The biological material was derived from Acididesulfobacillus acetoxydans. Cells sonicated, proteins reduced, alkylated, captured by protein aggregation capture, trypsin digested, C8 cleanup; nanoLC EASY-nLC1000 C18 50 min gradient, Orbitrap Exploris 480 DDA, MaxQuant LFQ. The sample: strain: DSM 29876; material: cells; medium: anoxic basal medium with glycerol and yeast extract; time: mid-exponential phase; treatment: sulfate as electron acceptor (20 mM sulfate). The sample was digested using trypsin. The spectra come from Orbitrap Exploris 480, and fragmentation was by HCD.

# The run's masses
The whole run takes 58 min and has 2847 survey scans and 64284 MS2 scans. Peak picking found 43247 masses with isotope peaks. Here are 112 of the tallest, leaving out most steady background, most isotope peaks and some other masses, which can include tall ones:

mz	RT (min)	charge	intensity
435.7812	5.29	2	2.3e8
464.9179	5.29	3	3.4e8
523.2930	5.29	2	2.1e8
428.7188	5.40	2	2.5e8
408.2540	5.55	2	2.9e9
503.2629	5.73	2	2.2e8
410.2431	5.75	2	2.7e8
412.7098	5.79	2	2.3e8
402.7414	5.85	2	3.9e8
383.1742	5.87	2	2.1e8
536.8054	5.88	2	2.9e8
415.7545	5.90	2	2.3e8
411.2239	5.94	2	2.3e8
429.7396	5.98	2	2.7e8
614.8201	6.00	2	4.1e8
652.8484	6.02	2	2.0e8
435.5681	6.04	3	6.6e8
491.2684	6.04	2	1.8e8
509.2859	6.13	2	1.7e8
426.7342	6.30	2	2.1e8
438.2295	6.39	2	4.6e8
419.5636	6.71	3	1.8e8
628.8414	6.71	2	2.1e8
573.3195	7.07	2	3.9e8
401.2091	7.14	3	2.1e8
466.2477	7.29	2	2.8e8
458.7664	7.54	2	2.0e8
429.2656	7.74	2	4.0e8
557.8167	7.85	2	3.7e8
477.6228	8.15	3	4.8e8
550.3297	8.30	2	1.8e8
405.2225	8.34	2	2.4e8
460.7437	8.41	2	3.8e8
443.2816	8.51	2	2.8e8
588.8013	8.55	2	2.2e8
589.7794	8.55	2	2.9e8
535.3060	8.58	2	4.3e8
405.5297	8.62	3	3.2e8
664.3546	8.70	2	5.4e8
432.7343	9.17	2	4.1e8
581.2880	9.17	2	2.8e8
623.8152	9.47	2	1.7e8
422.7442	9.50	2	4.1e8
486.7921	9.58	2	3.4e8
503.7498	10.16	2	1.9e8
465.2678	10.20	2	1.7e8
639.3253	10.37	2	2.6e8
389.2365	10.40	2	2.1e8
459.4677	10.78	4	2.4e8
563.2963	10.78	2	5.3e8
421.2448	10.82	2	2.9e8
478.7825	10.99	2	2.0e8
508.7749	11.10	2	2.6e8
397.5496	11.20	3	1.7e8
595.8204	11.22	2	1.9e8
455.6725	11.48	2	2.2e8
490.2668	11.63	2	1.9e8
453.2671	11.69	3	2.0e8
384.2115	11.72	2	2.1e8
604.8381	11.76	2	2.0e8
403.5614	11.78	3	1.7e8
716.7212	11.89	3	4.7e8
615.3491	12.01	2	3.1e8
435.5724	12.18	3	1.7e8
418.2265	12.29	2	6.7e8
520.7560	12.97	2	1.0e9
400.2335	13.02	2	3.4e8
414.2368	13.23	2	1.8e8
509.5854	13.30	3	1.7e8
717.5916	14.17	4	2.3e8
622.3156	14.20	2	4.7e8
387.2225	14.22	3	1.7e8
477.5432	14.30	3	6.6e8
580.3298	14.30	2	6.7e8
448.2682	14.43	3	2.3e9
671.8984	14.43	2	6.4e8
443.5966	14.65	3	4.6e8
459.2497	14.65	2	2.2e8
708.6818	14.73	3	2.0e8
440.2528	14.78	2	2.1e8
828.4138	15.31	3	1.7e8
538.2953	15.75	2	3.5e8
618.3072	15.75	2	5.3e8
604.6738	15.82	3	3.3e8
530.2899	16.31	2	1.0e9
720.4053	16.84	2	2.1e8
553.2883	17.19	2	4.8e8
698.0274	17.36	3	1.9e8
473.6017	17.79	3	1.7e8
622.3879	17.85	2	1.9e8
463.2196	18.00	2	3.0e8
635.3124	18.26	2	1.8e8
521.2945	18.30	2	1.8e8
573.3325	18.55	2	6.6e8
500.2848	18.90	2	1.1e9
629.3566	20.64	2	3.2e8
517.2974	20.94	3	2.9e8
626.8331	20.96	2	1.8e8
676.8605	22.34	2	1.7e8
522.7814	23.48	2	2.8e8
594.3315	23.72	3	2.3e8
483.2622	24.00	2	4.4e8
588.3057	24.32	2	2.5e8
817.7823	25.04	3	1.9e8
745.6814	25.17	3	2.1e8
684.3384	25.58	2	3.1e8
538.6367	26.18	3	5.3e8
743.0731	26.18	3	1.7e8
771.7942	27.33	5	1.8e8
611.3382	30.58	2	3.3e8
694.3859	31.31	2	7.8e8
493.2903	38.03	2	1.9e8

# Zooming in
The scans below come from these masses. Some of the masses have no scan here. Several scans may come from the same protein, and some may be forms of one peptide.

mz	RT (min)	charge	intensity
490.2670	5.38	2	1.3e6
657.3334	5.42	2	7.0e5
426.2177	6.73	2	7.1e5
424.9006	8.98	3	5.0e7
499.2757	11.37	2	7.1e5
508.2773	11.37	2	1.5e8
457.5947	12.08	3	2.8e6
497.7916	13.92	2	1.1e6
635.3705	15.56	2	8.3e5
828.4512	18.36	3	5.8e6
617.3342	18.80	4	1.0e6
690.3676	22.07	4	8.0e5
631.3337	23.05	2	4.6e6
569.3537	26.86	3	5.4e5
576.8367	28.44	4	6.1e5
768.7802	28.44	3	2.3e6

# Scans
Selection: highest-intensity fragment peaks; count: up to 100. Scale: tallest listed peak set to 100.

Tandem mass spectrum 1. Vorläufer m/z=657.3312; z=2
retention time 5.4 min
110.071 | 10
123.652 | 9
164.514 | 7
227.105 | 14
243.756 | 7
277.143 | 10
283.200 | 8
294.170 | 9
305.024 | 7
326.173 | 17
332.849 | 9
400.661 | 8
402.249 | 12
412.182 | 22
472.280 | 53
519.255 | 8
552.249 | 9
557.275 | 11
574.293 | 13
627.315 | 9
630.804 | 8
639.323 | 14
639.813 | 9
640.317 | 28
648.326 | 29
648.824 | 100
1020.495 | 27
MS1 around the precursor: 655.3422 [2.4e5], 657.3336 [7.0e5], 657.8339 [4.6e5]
Ions assigned:
1020.495 y10
294.170 b2
552.249 b4
277.143 b2-17
648.326 precursor-18^2+
648.824 precursor-17^2+
110.071 imm(H)
Proposed peptide: HREEVVSTGSGR - 0.60
From: NAD kinase (nadK, A0A8S0X609), if the peptide is right

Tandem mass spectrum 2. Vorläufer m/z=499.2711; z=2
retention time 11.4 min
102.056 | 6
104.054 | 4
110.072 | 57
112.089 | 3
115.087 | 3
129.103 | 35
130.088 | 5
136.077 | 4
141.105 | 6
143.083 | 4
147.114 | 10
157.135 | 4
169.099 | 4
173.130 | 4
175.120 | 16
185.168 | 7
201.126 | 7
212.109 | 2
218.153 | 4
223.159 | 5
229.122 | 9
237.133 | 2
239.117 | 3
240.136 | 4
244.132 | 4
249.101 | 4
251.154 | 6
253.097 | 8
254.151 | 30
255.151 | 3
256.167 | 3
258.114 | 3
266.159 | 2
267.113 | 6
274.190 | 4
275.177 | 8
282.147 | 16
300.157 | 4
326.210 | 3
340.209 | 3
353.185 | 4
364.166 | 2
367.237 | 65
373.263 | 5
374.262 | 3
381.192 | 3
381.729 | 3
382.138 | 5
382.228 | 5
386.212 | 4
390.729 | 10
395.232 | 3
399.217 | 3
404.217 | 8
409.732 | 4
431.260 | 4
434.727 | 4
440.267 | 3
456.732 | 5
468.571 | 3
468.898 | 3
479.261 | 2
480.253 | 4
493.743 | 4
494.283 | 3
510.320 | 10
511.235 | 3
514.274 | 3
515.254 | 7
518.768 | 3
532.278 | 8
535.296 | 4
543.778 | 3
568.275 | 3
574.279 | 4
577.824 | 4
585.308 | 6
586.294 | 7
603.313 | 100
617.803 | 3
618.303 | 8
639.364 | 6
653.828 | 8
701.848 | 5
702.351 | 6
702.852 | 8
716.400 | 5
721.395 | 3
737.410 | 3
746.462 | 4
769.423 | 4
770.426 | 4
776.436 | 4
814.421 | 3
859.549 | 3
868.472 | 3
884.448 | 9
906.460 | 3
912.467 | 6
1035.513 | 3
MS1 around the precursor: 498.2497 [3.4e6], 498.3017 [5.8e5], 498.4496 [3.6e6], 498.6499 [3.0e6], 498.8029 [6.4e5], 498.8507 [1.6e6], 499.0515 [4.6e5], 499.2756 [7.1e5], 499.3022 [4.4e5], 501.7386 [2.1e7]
Ions assigned:
147.114 y1
218.153 y2
275.177 y3
404.217 y4
532.278 y5
603.313 y6
716.400 y7
884.448 y9
282.147 b3
395.232 b4
129.103 y1-18
130.088 y1-17
201.126 y2-17
386.212 y4-18
515.254 y5-17
585.308 y6-18
586.294 y6-17
769.423 y8-18
254.151 a3
367.237 a4
256.167 int(ALA)
353.185 int(D[-18.0106]ALA)
102.056 imm(E)
Proposed peptide: LD[-18.0106]ALAQEGAK - 0.40
From: Desulfoferrodoxin (DEACI_0924, A0A8S0WEM5), if the peptide is right

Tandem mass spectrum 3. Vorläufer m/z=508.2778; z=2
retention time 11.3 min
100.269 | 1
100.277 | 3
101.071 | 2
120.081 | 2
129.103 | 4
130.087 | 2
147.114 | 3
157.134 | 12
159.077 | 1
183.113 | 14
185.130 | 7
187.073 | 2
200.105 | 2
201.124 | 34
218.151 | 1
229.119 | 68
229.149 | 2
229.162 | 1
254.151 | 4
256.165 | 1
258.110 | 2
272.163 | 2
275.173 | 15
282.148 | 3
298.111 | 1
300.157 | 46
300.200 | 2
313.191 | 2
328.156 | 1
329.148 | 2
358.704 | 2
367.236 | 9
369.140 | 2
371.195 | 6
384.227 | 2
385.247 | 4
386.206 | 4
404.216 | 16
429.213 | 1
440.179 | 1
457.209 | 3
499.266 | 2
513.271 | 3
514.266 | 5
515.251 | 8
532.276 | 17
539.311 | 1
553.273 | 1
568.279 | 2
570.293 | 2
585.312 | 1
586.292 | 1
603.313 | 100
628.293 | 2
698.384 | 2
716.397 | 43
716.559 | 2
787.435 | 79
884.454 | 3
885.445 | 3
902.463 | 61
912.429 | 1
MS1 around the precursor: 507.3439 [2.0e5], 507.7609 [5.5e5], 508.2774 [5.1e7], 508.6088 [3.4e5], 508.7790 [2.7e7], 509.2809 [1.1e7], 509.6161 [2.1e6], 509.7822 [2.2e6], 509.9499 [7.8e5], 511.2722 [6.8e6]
Ions assigned:
147.114 y1
218.151 y2
275.173 y3
404.216 y4
532.276 y5
603.313 y6
716.397 y7
358.704 y7^2+
787.435 y8
902.463 y9
229.119 b2
300.157 b3
129.103 y1-18
130.087 y1-17
386.206 y4-18
514.266 y5-18
515.251 y5-17
586.292 y6-17
698.384 y7-18
884.454 y9-18
282.148 b3-18
201.124 a2
272.163 a3
157.134 int(AL-28)
159.077 int(DA-28)
185.130 int(AL)
187.073 int(DA)
200.105 int(AQ)
256.165 int(ALA)
258.110 int(QE)
313.191 int(LAQ)
329.148 int(AQE)
371.195 int(DALA)
384.227 int(ALAQ)
101.071 imm(Q)
Proposed peptide: LDALAQEGAK - 0.99
From: Desulfoferrodoxin (DEACI_0924, A0A8S0WEM5)

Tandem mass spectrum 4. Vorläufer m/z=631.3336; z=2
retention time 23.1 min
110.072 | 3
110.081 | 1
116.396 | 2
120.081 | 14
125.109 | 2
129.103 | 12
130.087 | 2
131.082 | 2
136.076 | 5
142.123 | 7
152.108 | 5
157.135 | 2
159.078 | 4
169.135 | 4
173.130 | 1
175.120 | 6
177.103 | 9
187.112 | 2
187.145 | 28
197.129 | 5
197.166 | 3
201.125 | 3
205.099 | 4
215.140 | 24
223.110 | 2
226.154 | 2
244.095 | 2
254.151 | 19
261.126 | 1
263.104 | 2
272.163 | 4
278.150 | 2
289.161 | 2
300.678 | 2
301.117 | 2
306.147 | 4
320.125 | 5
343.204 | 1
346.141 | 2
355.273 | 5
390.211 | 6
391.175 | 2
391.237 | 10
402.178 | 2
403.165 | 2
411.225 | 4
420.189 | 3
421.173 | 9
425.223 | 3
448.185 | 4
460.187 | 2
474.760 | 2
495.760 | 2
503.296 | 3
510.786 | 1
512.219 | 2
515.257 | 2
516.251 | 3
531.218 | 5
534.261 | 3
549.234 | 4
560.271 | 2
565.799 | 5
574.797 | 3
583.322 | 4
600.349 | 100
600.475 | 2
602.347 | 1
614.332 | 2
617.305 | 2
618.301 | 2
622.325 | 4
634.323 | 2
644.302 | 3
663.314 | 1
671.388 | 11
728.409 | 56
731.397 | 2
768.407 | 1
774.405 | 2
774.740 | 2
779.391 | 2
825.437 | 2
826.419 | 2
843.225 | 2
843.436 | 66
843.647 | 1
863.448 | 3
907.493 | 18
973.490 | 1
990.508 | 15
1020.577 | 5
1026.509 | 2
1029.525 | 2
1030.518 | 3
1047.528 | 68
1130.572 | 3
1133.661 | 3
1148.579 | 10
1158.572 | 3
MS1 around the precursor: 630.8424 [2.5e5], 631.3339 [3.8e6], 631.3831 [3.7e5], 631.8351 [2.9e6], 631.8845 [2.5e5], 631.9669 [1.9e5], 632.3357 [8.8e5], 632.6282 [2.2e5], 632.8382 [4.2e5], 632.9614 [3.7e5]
Ions assigned:
175.120 y1
289.161 y2
390.211 y3
503.296 y4
600.349 y5
671.388 y6
728.409 y7
843.436 y8
990.508 y9
495.760 y9^2+
1047.528 y10
1148.579 y11
574.797 y11^2+
215.140 b2
272.163 b3
534.261 b5
583.322 y5-17
826.419 y8-17
1029.525 y10-18
515.257 y10-18^2+
1130.572 y11-18
197.129 b2-18
254.151 b3-18
516.251 b5-18
644.302 b7-18
187.145 a2
622.325 precursor-18^2+
131.082 int(TG-28)
159.078 int(TG)
177.103 int(GF-28)
205.099 int(GF)
244.095 int(DGA)
263.104 int(FD)
306.147 int(TGF)
320.125 int(GFD)
421.173 int(TGFD)
120.081 imm(F)
Proposed peptide: LTGFDGAPLTNR - 0.99
From: Cell wall binding repeat 2-containing protein (DEACI_0180, A0A8S0WKR9)

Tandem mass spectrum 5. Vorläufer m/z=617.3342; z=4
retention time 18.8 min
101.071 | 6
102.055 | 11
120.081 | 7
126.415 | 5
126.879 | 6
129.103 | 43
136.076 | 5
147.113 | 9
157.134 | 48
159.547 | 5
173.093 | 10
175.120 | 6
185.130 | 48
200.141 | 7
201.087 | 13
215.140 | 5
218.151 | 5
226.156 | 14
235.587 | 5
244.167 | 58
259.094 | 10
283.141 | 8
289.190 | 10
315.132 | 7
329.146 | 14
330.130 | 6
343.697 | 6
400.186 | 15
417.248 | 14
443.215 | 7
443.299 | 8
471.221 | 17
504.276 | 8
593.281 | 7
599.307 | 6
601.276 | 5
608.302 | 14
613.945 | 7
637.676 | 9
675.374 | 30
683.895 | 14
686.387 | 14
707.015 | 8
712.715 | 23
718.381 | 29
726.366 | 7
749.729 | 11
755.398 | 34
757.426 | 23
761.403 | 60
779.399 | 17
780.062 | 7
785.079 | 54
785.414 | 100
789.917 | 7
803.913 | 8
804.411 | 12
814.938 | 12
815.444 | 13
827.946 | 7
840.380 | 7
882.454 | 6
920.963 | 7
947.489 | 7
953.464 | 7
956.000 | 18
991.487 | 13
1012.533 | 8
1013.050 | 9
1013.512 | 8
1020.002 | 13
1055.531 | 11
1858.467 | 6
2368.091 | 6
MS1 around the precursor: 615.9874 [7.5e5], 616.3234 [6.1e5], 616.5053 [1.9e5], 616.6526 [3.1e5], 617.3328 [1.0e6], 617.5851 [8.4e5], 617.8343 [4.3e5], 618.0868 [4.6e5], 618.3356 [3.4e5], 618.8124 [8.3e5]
Ions assigned:
147.113 y1
244.167 y2
443.299 y4
686.387 y6
343.697 y6^2+
683.895 y13^2+
757.426 y14^2+
814.938 y15^2+
956.000 y18^2+
637.676 y18^3+
675.374 y19^3+
718.381 y20^3+
761.403 y21^3+
785.079 y22^3+
185.130 b2
443.215 b4
953.464 b9
129.103 y1-18
226.156 y2-18
947.489 y18-17^2+
882.454 b17-17^2+
157.134 a2
173.093 int(AE-28)
200.141 int(AK)
201.087 int(AE)
215.140 int(LT)
259.094 int(EE)
283.141 int(N[-17.0265]GK)
315.132 int(NEA)
330.130 int(AEE)
102.055 imm(E)
120.081 imm(F)
785.414 y22^3+ M+1
815.444 y15^2+ M+1
Proposed peptide: LAEELN[-17.0265]GKDFGGRPLTVNEAKPK - 0.70
From: RNA recognition motif. (A.k.a. RRM, RBD, or RNP domain) (DEACI_0018, A0A8S0XA02), if the peptide is right

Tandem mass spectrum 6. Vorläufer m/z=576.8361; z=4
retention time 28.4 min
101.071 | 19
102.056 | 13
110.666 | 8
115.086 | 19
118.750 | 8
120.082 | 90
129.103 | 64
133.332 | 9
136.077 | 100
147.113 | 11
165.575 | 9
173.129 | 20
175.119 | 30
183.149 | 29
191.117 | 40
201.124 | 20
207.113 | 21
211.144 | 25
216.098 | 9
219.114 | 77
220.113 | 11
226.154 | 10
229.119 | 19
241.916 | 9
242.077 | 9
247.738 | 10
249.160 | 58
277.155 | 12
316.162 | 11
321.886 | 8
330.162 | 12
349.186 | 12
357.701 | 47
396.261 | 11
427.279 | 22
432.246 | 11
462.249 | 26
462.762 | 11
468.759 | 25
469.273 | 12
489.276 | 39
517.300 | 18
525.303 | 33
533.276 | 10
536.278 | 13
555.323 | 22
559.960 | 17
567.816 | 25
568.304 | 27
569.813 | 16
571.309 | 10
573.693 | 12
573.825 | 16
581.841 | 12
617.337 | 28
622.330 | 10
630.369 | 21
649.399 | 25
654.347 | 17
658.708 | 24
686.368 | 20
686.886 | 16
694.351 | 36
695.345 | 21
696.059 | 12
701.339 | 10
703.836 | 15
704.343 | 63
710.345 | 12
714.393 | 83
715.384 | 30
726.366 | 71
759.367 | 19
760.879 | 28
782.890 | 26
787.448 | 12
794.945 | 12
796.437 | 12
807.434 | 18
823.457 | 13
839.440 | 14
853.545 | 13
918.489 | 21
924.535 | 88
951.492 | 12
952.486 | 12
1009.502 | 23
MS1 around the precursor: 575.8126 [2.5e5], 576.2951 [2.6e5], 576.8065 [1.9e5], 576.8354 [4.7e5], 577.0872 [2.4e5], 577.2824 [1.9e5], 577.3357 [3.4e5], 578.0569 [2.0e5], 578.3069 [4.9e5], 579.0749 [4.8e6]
Ions assigned:
175.119 y1
489.276 y5
617.337 y6
714.393 y7
357.701 y7^2+
924.535 y9
462.762 y9^2+
696.059 y20^3+
219.114 b2
316.162 y3-17
349.186 y7-17^2+
533.276 b10-17^2+
787.448 b15-17^2+
191.117 a2
396.261 int(PGKI)
654.347 int(PLEKDA)
101.071 imm(Q)
102.056 imm(E)
120.082 imm(F)
Proposed peptide: FALPLEKDAPGKIPLPQGVSAR - 0.90
From: histidine kinase (DEACI_0998, A0A8S0Y274)

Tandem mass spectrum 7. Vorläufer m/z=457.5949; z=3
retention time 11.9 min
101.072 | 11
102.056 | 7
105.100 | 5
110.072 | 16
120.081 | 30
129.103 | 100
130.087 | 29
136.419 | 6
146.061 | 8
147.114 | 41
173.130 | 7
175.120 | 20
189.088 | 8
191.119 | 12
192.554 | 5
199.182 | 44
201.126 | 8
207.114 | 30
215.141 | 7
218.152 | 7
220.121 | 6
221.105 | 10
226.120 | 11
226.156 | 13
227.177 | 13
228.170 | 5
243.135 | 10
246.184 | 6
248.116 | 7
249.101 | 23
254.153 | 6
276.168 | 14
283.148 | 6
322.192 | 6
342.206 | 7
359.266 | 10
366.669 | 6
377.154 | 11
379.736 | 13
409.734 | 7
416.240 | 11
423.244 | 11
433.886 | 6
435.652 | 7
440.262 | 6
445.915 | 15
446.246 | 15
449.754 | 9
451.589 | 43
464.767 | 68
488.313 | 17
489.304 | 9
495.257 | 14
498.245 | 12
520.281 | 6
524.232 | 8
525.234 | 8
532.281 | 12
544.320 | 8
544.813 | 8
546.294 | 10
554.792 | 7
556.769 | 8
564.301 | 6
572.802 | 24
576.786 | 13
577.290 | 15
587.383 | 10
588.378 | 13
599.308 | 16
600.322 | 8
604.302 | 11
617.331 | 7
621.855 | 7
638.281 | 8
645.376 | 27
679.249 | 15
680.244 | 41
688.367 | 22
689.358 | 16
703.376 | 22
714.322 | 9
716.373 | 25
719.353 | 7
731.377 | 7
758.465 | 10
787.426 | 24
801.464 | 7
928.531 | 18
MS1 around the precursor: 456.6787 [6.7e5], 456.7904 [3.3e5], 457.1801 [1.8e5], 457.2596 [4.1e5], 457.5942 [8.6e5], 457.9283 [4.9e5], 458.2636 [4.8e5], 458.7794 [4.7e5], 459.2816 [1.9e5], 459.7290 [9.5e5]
Ions assigned:
175.120 y1
276.168 y2
604.302 y5
703.376 y6
416.240 y7^2+
928.531 y8
464.767 y8^2+
572.802 y10^2+
227.177 b2
520.281 y9-18^2+
199.182 a2
451.589 precursor-18^3+
101.072 imm(Q)
102.056 imm(E)
Proposed peptide: LLSEPKVQAETR - 0.99
From: Anti-sigma factor N-terminus (DEACI_0343, A0A8S0XAD8)

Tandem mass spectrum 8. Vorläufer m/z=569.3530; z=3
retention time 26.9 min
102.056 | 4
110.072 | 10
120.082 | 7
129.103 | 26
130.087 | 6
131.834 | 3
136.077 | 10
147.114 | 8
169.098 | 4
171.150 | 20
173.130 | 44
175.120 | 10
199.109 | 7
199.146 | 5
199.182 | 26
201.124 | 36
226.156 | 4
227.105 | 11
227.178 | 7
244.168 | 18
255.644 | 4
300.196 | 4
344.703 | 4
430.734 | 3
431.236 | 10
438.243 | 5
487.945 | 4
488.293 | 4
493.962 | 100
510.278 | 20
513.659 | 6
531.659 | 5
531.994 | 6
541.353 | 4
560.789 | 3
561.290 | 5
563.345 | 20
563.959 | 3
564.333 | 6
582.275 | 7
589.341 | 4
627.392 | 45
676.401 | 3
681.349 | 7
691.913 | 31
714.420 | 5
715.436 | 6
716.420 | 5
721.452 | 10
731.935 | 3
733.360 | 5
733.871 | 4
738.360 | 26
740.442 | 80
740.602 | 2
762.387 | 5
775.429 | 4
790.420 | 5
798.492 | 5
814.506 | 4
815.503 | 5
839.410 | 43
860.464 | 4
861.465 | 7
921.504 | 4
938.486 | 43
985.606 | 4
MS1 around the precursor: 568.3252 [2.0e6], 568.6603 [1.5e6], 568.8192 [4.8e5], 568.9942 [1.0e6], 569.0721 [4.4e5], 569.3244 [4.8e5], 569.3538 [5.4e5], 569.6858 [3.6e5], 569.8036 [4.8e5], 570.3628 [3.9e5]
Ions assigned:
175.120 y1
563.345 y10^2+
627.392 y11^2+
691.913 y12^2+
740.442 y13^2+
493.962 y13^3+
531.659 y14^3+
227.178 b2
731.935 y13-17^2+
199.182 a2
102.056 imm(E)
531.994 y14^3+ M+1
Proposed peptide: LLPEKAETVLARLPR - 0.90
From: 5-(Carboxyamino)imidazole ribonucleotide mutase (DEACI_2546, A0A8S0XC17)
Probably mixed in: TVVTGVEMFR, charge 2, m/z 569.80; its peaks: b2 201.124, b3 300.196, y4 582.275, y5 681.349, y7 839.410, y8 938.486

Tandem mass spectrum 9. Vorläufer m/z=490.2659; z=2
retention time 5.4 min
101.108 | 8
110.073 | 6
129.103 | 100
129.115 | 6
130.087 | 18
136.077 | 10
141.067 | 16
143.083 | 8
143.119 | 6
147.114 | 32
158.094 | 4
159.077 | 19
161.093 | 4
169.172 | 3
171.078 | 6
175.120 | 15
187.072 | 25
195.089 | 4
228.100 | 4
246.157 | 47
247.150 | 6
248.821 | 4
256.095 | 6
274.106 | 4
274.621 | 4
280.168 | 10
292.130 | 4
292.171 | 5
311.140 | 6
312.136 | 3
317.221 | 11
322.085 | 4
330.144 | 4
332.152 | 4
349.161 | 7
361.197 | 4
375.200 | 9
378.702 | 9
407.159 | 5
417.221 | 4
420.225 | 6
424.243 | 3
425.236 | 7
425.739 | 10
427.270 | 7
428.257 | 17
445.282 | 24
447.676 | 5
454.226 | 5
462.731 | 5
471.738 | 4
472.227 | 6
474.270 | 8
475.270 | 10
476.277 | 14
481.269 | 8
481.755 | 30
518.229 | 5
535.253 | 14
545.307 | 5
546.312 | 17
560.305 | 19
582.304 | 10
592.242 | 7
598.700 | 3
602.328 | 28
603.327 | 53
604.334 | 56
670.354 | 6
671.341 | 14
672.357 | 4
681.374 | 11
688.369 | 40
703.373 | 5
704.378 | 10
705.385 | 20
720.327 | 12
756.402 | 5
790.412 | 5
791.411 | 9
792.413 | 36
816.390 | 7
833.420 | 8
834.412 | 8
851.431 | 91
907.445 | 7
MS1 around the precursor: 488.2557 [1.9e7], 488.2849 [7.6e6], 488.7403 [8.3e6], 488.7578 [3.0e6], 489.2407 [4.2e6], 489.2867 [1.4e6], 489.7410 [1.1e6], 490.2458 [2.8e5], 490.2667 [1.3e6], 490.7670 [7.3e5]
Ions assigned:
147.114 y1
317.221 y3
445.282 y4
560.305 y5
688.369 y6
851.431 y7
292.171 b2
420.225 b3
535.253 b4
720.327 b6
833.420 b7
417.221 b7^2+
129.103 y1-18
130.087 y1-17
427.270 y4-18
428.257 y4-17
670.354 y6-18
671.341 y6-17
834.412 y7-17
518.229 b4-17
816.390 b7-17
101.108 a1
481.269 precursor-18^2+
481.755 precursor-17^2+
407.159 int(YQD)
136.077 imm(Y)
Proposed peptide: KYQDQGLK - 0.99
From: Copper-exporting P-type ATPase (DEACI_1058, A0A8S0Y287)
Probably mixed in: ADSTGAVEAR, charge 2, m/z 488.74; its peaks: y1 175.120, b2 187.072, y2 246.157, b3 274.106, y3 375.200, y4 474.270, y5 545.307, y6 602.328, y7 703.373, y8 790.412

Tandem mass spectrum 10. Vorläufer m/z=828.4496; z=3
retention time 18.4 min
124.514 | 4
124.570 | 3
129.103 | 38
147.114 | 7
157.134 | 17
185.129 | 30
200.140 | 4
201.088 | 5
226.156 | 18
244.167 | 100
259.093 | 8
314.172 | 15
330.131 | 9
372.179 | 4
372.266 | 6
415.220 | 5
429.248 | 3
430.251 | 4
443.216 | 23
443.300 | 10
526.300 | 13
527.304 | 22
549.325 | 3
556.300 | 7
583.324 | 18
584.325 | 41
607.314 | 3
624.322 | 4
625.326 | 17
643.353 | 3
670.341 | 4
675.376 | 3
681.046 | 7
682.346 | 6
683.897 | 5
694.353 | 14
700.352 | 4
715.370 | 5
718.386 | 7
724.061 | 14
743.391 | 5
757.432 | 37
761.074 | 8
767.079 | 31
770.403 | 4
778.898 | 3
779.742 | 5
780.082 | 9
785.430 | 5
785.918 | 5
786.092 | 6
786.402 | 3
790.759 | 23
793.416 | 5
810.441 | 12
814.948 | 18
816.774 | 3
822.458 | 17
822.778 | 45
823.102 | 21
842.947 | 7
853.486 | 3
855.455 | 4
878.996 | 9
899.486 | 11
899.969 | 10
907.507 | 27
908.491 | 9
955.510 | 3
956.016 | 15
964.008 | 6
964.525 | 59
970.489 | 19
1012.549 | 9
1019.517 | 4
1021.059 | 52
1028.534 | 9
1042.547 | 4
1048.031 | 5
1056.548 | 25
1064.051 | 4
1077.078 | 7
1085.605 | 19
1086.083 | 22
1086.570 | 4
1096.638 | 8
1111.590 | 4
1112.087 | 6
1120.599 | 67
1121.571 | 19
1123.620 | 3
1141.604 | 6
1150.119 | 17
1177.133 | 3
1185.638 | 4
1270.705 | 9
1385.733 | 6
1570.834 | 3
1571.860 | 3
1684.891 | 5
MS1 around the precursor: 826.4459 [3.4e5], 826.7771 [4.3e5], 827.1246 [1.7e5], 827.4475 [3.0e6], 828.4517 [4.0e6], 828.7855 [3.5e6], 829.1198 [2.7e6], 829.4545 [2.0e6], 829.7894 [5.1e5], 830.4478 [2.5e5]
Ions assigned:
147.114 y1
244.167 y2
372.266 y3
443.300 y4
1096.638 y10
683.897 y13^2+
757.432 y14^2+
814.948 y15^2+
878.996 y16^2+
907.507 y17^2+
964.525 y18^2+
1021.059 y19^2+
1085.605 y20^2+
724.061 y20^3+
1150.119 y21^2+
767.079 y21^3+
1185.638 y22^2+
790.759 y22^3+
185.129 b2
314.172 b3
443.216 b4
556.300 b5
670.341 b6
855.455 b8
970.489 b9
694.353 b13^2+
899.486 b17^2+
1056.548 b20^2+
1120.599 b21^2+
129.103 y1-18
226.156 y2-18
675.376 y13-17^2+
955.510 y18-18^2+
956.016 y18-17^2+
1012.549 y19-17^2+
1077.078 y20-17^2+
1141.604 y21-17^2+
1177.133 y22-17^2+
1048.031 b20-17^2+
1111.590 b21-18^2+
1112.087 b21-17^2+
157.134 a2
415.220 a4
822.458 precursor-18^3+
822.778 precursor-17^3+
200.140 int(AK)
201.088 int(AE)
259.093 int(EE)
330.131 int(AEE)
372.179 int(EEL)
Proposed peptide: LAEELNGKDFGGRPLTVNEAKPK - 0.99
From: RNA recognition motif. (A.k.a. RRM, RBD, or RNP domain) (DEACI_0018, A0A8S0XA02)

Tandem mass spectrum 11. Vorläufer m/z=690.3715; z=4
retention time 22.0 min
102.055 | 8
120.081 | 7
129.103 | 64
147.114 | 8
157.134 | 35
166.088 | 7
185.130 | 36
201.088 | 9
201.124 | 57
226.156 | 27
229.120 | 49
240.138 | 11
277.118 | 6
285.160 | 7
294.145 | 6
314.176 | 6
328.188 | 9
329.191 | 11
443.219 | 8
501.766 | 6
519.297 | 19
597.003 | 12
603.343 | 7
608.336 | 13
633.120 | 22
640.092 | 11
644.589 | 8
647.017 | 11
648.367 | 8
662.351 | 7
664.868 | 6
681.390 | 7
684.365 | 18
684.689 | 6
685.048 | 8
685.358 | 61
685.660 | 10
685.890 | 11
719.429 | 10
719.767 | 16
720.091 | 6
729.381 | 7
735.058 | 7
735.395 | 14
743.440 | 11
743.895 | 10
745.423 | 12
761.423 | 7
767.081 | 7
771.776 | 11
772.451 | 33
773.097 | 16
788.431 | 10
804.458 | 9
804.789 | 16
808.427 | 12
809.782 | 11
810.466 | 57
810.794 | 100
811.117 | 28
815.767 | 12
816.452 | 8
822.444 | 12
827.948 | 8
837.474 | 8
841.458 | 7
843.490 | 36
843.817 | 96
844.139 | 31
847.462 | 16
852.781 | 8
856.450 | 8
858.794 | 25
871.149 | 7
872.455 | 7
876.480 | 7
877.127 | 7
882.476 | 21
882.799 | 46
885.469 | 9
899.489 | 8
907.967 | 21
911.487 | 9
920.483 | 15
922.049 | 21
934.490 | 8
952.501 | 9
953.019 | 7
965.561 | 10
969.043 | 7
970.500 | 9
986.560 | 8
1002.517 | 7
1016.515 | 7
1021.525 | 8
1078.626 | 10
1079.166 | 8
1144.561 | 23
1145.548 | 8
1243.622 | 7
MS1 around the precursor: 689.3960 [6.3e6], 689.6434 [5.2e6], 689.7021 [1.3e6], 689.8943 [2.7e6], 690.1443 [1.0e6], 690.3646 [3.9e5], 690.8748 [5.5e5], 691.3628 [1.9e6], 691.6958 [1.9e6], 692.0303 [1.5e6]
Compared with scan 10, the neutral mass is about 275.13 Da heavier. Recurring here: scan 10's b2, b3, b4, b9 and b17^2+. Moved by the same mass, divided by the ion's charge: scan 10's y2 to 519.297 (y4 here), y15^2+ to 952.501 (y17^2+ here), y20^3+ to 815.767 (y22^3+ here), y21^3+ to 858.794 (y23^3+ here), y22^3+ to 882.476 (y24^3+ here).
Ions assigned:
166.088 y1
294.145 y2
519.297 y4
847.462 y7
597.003 y16^3+
952.501 y17^2+
735.058 y20^3+
815.767 y22^3+
858.794 y23^3+
882.476 y24^3+
185.130 b2
314.176 b3
443.219 b4
970.500 b9
899.489 b17^2+
822.444 b23^3+
277.118 y2-17
685.358 b13-18^2+
157.134 a2
285.160 int(LNG)
102.055 imm(E)
120.081 imm(F)
735.395 y20^3+ M+1
Proposed peptide: LAEELNGKDFGGRPLTVNEAKPKQF - 0.99
From: RNA recognition motif. (A.k.a. RRM, RBD, or RNP domain) (DEACI_0018, A0A8S0XA02)

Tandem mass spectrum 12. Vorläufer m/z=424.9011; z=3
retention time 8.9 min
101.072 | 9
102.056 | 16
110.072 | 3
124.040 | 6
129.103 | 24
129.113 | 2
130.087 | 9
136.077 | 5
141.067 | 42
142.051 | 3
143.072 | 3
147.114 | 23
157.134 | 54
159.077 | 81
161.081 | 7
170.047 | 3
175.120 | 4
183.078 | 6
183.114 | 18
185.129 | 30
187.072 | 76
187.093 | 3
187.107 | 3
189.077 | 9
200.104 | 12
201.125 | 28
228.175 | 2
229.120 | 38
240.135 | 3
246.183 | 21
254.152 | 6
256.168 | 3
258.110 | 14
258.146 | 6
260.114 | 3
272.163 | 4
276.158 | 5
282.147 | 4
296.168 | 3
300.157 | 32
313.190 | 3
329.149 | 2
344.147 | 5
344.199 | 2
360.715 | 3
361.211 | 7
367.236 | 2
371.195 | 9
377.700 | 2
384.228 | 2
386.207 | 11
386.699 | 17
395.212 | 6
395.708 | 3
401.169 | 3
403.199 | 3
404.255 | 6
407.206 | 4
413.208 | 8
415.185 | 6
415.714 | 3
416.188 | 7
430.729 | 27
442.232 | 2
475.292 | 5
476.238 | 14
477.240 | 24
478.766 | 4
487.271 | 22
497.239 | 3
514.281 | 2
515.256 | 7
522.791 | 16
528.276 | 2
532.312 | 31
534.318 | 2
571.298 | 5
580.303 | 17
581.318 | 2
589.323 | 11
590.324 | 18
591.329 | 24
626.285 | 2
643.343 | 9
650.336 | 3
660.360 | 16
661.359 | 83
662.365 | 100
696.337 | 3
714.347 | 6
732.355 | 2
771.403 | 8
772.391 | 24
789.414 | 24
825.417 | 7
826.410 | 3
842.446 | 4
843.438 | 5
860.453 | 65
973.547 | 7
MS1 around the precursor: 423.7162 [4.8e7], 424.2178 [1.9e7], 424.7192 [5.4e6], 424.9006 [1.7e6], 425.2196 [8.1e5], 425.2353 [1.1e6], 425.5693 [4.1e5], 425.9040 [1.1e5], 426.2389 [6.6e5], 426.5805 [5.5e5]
Against scan 3, this peptide measures about 257.14 Da heavier. Recurring here: scan 3's b2, b3 and y1. Shifted by that mass: scan 3's y2 to 475.292 (y4 here), y3 to 532.312 (y5 here), y4 to 661.359 (y6 here), y5 to 789.414 (y7 here), y6 to 860.453 (y8 here).
Ions assigned:
147.114 y1
276.158 y2
404.255 y3
475.292 y4
532.312 y5
661.359 y6
789.414 y7
395.212 y7^2+
860.453 y8
430.729 y8^2+
973.547 y9
487.271 y9^2+
522.791 y10^2+
580.303 y11^2+
229.120 b2
300.157 b3
129.103 y1-18
130.087 y1-17
258.146 y2-18
643.343 y6-18
771.403 y7-18
772.391 y7-17
386.207 y7-18^2+
386.699 y7-17^2+
842.446 y8-18
843.438 y8-17
478.766 y9-17^2+
514.281 y10-17^2+
571.298 y11-18^2+
282.147 b3-18
201.125 a2
272.163 a3
157.134 int(AL-28)
159.077 int(DA-28)
185.129 int(AL)
187.072 int(DA)
200.104 int(AQ)
256.168 int(ALA)
258.110 int(QE)
313.190 int(LAQ)
329.149 int(AQE)
371.195 int(DALA)
384.228 int(ALAQ)
442.232 int(LAQE)
101.072 imm(Q)
102.056 imm(E)
Proposed peptide: LDALAQEGAKEK - 0.99
From: Desulfoferrodoxin (DEACI_0924, A0A8S0WEM5)

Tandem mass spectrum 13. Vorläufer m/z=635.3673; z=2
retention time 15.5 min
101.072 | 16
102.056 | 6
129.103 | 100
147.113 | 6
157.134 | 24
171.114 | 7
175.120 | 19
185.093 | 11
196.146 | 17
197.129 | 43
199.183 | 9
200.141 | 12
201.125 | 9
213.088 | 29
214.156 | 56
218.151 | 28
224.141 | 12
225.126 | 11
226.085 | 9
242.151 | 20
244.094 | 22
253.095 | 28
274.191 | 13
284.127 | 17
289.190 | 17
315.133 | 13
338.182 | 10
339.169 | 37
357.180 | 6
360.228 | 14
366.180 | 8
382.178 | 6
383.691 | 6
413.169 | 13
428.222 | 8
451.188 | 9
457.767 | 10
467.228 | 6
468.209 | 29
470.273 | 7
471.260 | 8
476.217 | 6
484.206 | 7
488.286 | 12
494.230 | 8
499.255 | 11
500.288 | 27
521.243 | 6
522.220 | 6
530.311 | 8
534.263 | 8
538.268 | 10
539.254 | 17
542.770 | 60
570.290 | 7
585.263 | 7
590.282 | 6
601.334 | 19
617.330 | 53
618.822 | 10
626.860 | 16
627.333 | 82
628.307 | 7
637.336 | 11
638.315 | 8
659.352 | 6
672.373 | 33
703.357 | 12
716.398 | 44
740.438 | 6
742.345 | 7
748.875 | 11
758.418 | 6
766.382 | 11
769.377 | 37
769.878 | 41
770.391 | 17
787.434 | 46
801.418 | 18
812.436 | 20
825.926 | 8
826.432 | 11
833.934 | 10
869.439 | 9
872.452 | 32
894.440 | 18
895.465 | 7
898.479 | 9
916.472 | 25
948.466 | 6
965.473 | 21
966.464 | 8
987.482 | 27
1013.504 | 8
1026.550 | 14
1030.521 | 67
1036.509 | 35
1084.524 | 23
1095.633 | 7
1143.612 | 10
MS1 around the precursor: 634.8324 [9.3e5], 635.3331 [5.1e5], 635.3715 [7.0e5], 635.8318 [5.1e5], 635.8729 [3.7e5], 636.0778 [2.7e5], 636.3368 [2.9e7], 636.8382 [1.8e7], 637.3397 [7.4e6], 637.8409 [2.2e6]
Ions assigned:
175.120 y1
530.311 y5
659.352 y6
758.418 y7
457.767 y8^2+
740.438 b6
1095.633 b10
1026.550 y9-17
199.183 a2
626.860 precursor-17^2+
102.056 imm(E)
Proposed peptide: IIERVEALGNR - 0.90
From: Peptidase M20 (DEACI_2438, A0A8S0X5M1)
Probably mixed in: QLNEAVEQAAKA, charge 2, m/z 636.34; its peaks: y2 218.151, b2 242.151, y3 289.190, y4 360.228, y5 488.286, y6 617.330, y7 716.398, y8 787.434, y10 1030.521, y11 1143.612

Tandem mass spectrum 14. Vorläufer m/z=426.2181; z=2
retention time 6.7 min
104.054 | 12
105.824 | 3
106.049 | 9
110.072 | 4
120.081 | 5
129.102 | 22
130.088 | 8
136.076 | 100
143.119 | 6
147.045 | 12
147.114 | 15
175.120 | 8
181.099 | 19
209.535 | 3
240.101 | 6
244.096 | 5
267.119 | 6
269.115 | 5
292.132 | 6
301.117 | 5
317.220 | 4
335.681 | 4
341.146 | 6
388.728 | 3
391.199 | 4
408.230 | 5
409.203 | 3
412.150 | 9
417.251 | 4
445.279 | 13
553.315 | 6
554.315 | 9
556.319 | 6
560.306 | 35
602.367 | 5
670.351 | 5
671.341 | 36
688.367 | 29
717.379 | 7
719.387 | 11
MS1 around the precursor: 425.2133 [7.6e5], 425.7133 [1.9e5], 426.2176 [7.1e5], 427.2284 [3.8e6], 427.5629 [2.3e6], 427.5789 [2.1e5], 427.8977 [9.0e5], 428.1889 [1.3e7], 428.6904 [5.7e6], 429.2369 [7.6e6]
Against scan 9, the neutral mass is about 128.10 Da lighter. Recurring here: that scan's y1, y3, y4, y5 and y6. Moved by the same mass: that scan's b3 to 292.132 (b2 here).
Ions assigned:
147.114 y1
317.220 y3
445.279 y4
560.306 y5
688.367 y6
292.132 b2
129.102 y1-18
130.088 y1-17
670.351 y6-18
671.341 y6-17
335.681 y6-18^2+
244.096 int(QD)
301.117 int(DQG)
136.076 imm(Y)
Proposed peptide: YQDQGLK - 0.99
From: Copper-exporting P-type ATPase (DEACI_1058, A0A8S0Y287)

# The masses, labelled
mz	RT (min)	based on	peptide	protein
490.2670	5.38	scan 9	KYQDQGLK	Copper-exporting P-type ATPase (A0A8S0Y287)
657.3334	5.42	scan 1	HREEVVSTGSGR (uncertain)	nadK, if the peptide is right
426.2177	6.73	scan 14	YQDQGLK	Copper-exporting P-type ATPase (A0A8S0Y287)
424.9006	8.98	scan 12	LDALAQEGAKEK	Desulfoferrodoxin (A0A8S0WEM5)
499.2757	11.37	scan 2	LD[-18.0106]ALAQEGAK (only a guess)	Desulfoferrodoxin (A0A8S0WEM5), if the peptide is right
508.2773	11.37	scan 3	LDALAQEGAK	Desulfoferrodoxin (A0A8S0WEM5)
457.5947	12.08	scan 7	LLSEPKVQAETR	Anti-sigma factor N-terminus (A0A8S0XAD8)
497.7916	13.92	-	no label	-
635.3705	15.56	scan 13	IIERVEALGNR	Peptidase M20 (A0A8S0X5M1)
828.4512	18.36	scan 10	LAEELNGKDFGGRPLTVNEAKPK	RNA recognition motif. (A.k.a. RRM, RBD, or RNP domain) (A0A8S0XA02)
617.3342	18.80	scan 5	LAEELN[-17.0265]GKDFGGRPLTVNEAKPK (uncertain)	RNA recognition motif. (A.k.a. RRM, RBD, or RNP domain) (A0A8S0XA02), if the peptide is right
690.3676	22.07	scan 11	LAEELNGKDFGGRPLTVNEAKPKQF	RNA recognition motif. (A.k.a. RRM, RBD, or RNP domain) (A0A8S0XA02)
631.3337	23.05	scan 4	LTGFDGAPLTNR	Cell wall binding repeat 2-containing protein (A0A8S0WKR9)
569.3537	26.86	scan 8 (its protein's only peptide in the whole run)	LLPEKAETVLARLPR	5-(Carboxyamino)imidazole ribonucleotide mutase (A0A8S0XC17) (rests on one peptide)
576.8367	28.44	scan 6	FALPLEKDAPGKIPLPQGVSAR	histidine kinase (A0A8S0Y274)
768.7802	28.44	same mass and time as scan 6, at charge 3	FALPLEKDAPGKIPLPQGVSAR	histidine kinase (A0A8S0Y274)

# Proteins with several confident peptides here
- Scans 3 and 12: 2 peptides of Desulfoferrodoxin (DEACI_0924, A0A8S0WEM5). These scans cover residues 37-48 of its 126 residues. Scan 2 may belong here too.
- Scans 9 and 14: 2 peptides of Copper-exporting P-type ATPase (DEACI_1058, A0A8S0Y287). These scans cover residues 838-845 of its 967 residues.
- Scans 10 and 11: 2 peptides of RNA recognition motif. (A.k.a. RRM, RBD, or RNP domain) (DEACI_0018, A0A8S0XA02). These scans cover residues 114-138 of its 138 residues. Scan 5 may belong here too.